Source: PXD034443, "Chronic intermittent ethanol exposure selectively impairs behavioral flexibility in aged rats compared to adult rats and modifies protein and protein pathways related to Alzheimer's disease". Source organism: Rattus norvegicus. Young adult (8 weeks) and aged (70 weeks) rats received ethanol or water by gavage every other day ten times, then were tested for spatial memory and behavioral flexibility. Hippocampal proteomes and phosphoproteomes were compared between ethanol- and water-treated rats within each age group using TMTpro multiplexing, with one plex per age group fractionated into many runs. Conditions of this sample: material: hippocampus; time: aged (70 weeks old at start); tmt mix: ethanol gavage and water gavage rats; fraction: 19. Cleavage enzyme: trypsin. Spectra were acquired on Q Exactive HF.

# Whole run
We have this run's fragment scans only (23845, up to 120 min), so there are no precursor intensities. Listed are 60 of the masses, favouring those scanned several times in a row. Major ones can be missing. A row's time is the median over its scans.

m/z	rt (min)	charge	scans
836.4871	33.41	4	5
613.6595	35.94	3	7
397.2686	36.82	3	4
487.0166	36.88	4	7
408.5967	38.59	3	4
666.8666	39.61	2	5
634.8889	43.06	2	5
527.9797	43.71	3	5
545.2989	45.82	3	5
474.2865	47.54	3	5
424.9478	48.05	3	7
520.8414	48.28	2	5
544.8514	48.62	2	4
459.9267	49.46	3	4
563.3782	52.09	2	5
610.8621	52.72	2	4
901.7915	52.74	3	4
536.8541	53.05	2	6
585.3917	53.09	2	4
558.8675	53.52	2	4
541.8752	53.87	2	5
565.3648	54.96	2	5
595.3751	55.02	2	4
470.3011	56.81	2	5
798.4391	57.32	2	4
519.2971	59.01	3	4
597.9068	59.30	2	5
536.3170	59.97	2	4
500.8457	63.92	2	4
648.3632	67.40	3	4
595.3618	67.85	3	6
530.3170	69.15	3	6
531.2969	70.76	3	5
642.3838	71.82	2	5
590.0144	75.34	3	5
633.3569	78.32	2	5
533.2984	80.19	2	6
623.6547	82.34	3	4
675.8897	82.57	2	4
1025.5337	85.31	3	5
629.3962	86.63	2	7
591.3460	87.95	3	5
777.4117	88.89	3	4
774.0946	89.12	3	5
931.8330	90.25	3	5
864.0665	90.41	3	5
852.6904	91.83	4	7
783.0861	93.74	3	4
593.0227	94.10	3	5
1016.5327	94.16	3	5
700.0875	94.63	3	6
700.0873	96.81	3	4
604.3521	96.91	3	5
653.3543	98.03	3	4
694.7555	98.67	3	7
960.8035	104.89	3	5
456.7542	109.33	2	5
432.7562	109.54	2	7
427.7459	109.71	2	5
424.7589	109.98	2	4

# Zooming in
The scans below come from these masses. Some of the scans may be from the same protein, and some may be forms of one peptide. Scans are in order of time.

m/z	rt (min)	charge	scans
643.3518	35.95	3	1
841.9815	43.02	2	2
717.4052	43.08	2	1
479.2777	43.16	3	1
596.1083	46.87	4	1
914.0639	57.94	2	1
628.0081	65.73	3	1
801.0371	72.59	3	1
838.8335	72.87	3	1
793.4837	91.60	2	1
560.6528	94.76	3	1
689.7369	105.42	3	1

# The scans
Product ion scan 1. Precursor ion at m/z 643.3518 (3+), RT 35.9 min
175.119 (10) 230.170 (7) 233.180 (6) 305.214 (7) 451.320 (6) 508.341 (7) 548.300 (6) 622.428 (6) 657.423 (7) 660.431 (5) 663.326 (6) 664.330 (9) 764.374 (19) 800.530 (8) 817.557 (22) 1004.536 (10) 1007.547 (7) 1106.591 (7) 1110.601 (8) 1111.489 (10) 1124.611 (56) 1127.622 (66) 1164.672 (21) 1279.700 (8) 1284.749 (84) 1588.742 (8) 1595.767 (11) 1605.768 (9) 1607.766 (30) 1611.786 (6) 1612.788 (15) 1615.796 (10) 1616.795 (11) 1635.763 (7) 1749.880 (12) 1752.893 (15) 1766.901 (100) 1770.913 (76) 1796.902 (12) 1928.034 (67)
Sequence: [TMTpro]-SQEDMSEPLK[TMTpro]R - good, 90%
Source protein: CLIP-associating protein 2 (Clasp2, Q99JD4)
Matched peaks: y1 (175.119); tag ion (305.214); b4 (764.374); y4-NH3 (800.530); y4 (817.557); b7 (1111.489); y7 (1164.672); y8 (1279.700); precursor (1928.034)

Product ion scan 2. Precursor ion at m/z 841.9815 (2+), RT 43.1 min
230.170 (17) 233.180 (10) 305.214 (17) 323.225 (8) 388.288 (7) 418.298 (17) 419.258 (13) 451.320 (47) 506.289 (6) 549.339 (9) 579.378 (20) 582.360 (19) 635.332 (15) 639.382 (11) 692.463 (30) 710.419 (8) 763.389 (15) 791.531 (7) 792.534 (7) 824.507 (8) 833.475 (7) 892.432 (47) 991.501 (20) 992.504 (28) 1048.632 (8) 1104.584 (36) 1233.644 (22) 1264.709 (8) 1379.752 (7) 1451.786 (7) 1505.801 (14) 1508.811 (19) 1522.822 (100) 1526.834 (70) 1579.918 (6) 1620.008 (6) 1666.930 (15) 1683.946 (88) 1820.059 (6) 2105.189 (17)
Sequence: [TMTpro]-NSEQEVLQK[TMTpro] - firm, 99%
Source protein: NBAS subunit of NRZ tethering complex (Nbas, F1M0U5)
Matched peaks: tag ion (305.214); b1 (419.258); y1 (451.320); b2 (506.289); y2 (579.378); b3 (635.332); y3 (692.463); b4 (763.389); y4 (791.531); y4 M+1 (792.534); precursor-NH3²⁺ (833.475); b5 (892.432); b6 (991.501); y6 (1048.632); b7 (1104.584); y8 (1264.709)

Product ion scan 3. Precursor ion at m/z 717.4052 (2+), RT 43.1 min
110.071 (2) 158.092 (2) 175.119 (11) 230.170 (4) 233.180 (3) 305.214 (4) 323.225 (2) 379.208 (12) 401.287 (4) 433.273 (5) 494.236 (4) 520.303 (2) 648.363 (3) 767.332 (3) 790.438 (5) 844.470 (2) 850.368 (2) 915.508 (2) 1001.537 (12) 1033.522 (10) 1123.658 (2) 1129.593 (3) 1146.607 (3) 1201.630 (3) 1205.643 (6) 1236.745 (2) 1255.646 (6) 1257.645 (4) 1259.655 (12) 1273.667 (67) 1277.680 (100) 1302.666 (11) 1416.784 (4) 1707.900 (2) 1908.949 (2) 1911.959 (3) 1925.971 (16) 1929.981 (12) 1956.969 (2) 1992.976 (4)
Sequence: [TMTpro]-QSAGAANELLR - firm, 99%
Source protein: NBAS subunit of NRZ tethering complex (Nbas, F1M0U5)
Matched peaks: y1-NH3 (158.092); y1 (175.119); tag ion (305.214); y3 (401.287); b1 (433.273); b2 (520.303); b4 (648.363); b6 (790.438); y10 (1001.537); b8 (1033.522); b9 (1146.607)
Apparently also in the isolation window: [TMTpro]-EK[TMTpro]EQLM[Oxidation]ASDDFGR (3+, m/z 717.37): y3 (379.208); y4 (494.236); y7 (767.332); b4 (1123.658); b5 (1236.745)

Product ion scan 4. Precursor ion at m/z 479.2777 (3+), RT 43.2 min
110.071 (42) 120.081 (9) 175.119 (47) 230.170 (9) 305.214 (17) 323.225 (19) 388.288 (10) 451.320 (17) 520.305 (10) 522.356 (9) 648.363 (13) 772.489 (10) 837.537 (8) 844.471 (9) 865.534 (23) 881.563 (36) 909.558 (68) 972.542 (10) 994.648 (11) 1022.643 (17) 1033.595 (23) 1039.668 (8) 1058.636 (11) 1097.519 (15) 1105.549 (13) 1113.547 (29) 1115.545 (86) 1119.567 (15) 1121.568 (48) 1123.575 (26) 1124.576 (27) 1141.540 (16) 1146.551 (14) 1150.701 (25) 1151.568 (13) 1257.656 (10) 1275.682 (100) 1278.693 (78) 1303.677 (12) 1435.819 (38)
Sequence: unidentified

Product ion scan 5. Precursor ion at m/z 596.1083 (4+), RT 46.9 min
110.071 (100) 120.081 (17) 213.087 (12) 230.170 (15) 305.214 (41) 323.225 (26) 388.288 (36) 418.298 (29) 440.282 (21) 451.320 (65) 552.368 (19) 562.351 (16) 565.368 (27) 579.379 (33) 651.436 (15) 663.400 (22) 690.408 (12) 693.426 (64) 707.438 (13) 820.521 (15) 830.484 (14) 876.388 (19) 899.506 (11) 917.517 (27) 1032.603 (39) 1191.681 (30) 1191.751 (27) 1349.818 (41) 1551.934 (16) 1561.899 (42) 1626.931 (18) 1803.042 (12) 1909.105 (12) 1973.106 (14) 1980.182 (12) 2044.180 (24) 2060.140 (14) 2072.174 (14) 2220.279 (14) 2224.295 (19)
Sequence: [TMTpro]-IFQHSK[TMTpro]PDLQQK[TMTpro] - firm, 99%
Source protein: NBAS subunit of NRZ tethering complex (Nbas, F1M0U5)
Matched peaks: imm. H (110.071); imm. F (120.081); int PD (213.087); tag ion (305.214); b1 (418.298); y1 (451.320); y2-NH3 (562.351); b2 (565.368); y2 (579.379); y3-NH3 (690.408); b3 (693.426); y3 (707.438); y4 (820.521); b4 (830.484); b5-H2O (899.506); b5 (917.517); y6 (1032.603); b6 (1349.818); y8 (1551.934); b8 (1561.899); b10 (1803.042)

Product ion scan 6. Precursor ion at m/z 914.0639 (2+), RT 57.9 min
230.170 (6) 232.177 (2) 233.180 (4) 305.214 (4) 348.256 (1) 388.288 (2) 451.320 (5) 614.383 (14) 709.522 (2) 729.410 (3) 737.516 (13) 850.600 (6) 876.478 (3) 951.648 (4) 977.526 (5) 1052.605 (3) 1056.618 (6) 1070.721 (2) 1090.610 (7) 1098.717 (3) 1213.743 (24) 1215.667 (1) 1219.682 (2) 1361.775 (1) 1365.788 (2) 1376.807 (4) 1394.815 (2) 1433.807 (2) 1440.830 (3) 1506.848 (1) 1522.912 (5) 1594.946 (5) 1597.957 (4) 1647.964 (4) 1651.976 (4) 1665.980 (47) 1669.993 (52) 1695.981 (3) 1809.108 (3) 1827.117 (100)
Sequence: [TMTpro]-K[TMTpro]LTFDYK[TMTpro] - firm, 99%
Source protein: Serine/threonine-protein phosphatase 2A activator (Ptpa, A0ABK0L0P6)
Matched peaks: tag ion (305.214); y1 (451.320); y2 (614.383); a1 (709.522); y3 (729.410); b1 (737.516); b2 (850.600); y4 (876.478); b3 (951.648); y5 (977.526); a4 (1070.721); y6 (1090.610); b4 (1098.717); b5 (1213.743); b6 (1376.807); precursor (1827.117)

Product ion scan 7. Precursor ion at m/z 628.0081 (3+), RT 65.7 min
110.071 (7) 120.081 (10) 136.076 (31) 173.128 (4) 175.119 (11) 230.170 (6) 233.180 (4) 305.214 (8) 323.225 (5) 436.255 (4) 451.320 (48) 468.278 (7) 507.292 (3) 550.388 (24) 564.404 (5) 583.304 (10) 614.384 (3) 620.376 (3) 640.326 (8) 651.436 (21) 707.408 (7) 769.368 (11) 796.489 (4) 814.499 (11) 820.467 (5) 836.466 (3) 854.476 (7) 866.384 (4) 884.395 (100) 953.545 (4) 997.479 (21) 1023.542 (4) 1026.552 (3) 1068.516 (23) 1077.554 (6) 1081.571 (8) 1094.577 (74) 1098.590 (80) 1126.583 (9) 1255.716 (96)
Sequence: [TMTpro]-YDGEDLAYTVK[TMTpro] - firm, 99%
Source protein: Fibronectin type III domain containing 3a (Fndc3a, A0A8I6AXU9)
Matched peaks: imm. Y (136.076); tag ion (305.214); y1 (451.320); b1 (468.278); y2 (550.388); b2 (583.304); b3 (640.326); y3 (651.436); b4 (769.368); y4-H2O (796.489); y4 (814.499); b5-H2O (866.384); b5 (884.395); b6 (997.479); b7 (1068.516)

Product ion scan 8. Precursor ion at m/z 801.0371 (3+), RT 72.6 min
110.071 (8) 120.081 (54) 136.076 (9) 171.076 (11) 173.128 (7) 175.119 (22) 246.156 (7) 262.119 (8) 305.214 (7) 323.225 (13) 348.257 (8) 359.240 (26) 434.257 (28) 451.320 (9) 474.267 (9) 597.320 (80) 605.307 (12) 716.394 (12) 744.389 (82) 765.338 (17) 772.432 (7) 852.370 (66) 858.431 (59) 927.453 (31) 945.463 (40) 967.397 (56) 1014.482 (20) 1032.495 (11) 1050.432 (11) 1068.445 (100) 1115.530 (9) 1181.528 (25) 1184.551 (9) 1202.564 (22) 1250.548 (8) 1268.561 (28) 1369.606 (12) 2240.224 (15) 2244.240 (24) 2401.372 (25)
Sequence: [TMTpro]-EYFNSSTSLTDSC[Carbamidomethyl]MDLAR - firm, 99%
Source protein: NBAS subunit of NRZ tethering complex (Nbas, F1M0U5)
Matched peaks: imm. F (120.081); imm. Y (136.076); y1 (175.119); y2 (246.156); int FN (262.119); tag ion (305.214); y3 (359.240); b1 (434.257); y4 (474.267); b2 (597.320); y5 (605.307); a3 (716.394); b3 (744.389); y6 (765.338); y7 (852.370); b4 (858.431); b5-H2O (927.453); b5 (945.463); y8 (967.397); b6-H2O (1014.482); b6 (1032.495); y9-H2O (1050.432); y9 (1068.445); b7-H2O (1115.530); y10 (1181.528); b8-H2O (1202.564); y11-H2O (1250.548); y11 (1268.561); y12 (1369.606)

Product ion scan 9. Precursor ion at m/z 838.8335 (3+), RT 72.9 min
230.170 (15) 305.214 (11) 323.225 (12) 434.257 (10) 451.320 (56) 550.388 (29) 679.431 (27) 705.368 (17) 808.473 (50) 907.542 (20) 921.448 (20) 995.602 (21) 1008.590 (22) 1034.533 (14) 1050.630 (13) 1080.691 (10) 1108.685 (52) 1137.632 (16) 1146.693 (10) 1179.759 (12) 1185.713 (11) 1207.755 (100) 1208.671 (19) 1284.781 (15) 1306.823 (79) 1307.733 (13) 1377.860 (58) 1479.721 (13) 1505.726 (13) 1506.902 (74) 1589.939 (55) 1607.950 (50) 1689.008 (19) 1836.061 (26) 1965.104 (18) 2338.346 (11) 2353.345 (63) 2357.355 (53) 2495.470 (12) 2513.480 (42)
Sequence: [TMTpro]-EK[TMTpro]ELVVAETVEEVK[TMTpro] - firm, 99%
Source protein: Large ribosomal subunit protein mL50 (ENSRNOG00000068816, A0A8I6AF38)
Matched peaks: tag ion (305.214); b1 (434.257); y1 (451.320); y2 (550.388); y3 (679.431); y4 (808.473); y5 (907.542); b3 (995.602); y6 (1008.590); a4 (1080.691); b4 (1108.685); y7 (1137.632); a5 (1179.759); b5 (1207.755); y8 (1208.671); b6 (1306.823); y9 (1307.733); b7 (1377.860); b8 (1506.902); b9-H2O (1589.939); b9 (1607.950); b10-H2O (1689.008); b11 (1836.061); b12 (1965.104)

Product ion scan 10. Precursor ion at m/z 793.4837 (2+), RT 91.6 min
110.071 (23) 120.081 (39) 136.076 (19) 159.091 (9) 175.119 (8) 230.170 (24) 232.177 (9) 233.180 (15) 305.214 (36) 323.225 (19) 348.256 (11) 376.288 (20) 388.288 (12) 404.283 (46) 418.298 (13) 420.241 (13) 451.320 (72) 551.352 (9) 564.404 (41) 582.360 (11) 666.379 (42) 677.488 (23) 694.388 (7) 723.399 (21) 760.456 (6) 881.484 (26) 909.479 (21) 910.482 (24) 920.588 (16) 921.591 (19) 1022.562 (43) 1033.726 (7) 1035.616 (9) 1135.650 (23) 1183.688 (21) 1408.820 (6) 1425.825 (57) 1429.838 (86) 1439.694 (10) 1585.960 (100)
Sequence: [TMTpro]-VFDGWILK[TMTpro] - firm, 99%
Source protein: Corticotropin-releasing factor-binding protein (Crhbp, P24388)
Matched peaks: imm. F (120.081); imm. W (159.091); tag ion (305.214); a1 (376.288); b1 (404.283); y1 (451.320); b2 (551.352); y2 (564.404); b3 (666.379); y3 (677.488); b4 (723.399); a5 (881.484); b5 (909.479); b5 M+1 (910.482); y5 (920.588); b6 (1022.562); y6 (1035.616); b7 (1135.650); precursor (1585.960)

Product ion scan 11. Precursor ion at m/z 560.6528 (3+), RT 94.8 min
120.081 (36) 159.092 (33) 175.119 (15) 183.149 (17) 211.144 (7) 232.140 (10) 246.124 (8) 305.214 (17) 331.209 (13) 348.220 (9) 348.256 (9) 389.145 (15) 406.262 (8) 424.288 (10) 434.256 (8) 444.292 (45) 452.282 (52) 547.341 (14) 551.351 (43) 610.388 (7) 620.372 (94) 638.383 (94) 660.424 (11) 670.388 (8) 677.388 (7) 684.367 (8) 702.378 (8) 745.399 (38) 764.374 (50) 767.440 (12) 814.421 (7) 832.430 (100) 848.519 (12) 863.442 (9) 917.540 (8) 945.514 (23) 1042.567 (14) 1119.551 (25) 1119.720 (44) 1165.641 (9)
Sequence: [TMTpro]-FVSPLSWDLVGR - firm, 99%
Source protein: P-type phospholipid transporter (Abca1, A0A8I5ZLK5)
Matched peaks: imm. F (120.081); imm. W (159.092); y1 (175.119); int PL-CO (183.149); int PL (211.144); y2 (232.140); tag ion (305.214); y3 (331.209); int SWD (389.145); a1 (424.288); y4 (444.292); b1 (452.282); b2 (551.351); a3 (610.388); b3-H2O (620.372); b3 (638.383); y6 (745.399); y7-H2O (814.421); y7 (832.430); b5 (848.519); b6-H2O (917.540); y8 (945.514); y9 (1042.567)

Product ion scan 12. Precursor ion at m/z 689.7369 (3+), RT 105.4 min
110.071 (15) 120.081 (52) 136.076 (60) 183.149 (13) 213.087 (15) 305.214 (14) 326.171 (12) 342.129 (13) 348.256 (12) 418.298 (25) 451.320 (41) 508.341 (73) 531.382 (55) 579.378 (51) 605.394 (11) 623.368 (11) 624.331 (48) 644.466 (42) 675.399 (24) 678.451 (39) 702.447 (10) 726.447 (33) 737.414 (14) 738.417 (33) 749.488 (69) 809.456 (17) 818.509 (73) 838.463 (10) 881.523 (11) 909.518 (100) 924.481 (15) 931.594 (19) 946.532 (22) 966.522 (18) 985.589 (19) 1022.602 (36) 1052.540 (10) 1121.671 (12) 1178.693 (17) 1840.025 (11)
Sequence: [TMTpro]-LIFAC[Carbamidomethyl]IVGYFAGK[TMTpro] - firm, 99%
Source protein: OCIA domain-containing protein 1 (Ociad1, Q5XIG4)
Matched peaks: imm. F (120.081); imm. Y (136.076); tag ion (305.214); b1 (418.298); y1 (451.320); y2 (508.341); b2 (531.382); y3 (579.378); b3 (678.451); y4 (726.447); b4 (749.488); a5 (881.523); b5 (909.518); y6 (946.532); b6 (1022.602); b7 (1121.671); b8 (1178.693)

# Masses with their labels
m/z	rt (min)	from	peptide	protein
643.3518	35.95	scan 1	[TMTpro]-SQEDMSEPLK[TMTpro]R	Clasp2
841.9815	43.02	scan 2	[TMTpro]-NSEQEVLQK[TMTpro]	Nbas
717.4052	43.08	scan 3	[TMTpro]-QSAGAANELLR	Nbas
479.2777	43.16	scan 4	not assigned	-
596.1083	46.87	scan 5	[TMTpro]-IFQHSK[TMTpro]PDLQQK[TMTpro]	Nbas
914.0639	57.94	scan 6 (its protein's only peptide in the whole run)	[TMTpro]-K[TMTpro]LTFDYK[TMTpro]	Ptpa (rests on one peptide)
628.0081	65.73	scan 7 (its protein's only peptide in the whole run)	[TMTpro]-YDGEDLAYTVK[TMTpro]	Fndc3a (rests on one peptide)
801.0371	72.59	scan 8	[TMTpro]-EYFNSSTSLTDSC[Carbamidomethyl]MDLAR	Nbas
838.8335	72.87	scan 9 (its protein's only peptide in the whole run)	[TMTpro]-EK[TMTpro]ELVVAETVEEVK[TMTpro]	Large ribosomal subunit protein mL50 (A0A8I6AF38) (rests on one peptide)
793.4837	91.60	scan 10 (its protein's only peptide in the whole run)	[TMTpro]-VFDGWILK[TMTpro]	Crhbp (rests on one peptide)
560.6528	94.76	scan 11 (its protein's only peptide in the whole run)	[TMTpro]-FVSPLSWDLVGR	Abca1 (rests on one peptide)
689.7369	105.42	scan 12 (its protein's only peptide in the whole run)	[TMTpro]-LIFAC[Carbamidomethyl]IVGYFAGK[TMTpro]	Ociad1 (rests on one peptide)

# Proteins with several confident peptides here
- Scans 2, 3, 5 and 8: 4 peptides of NBAS subunit of NRZ tethering complex (Nbas, F1M0U5). These scans cover residues 979-989, 1006-1017, 1214-1231 and 2000-2008 of its 2393 residues.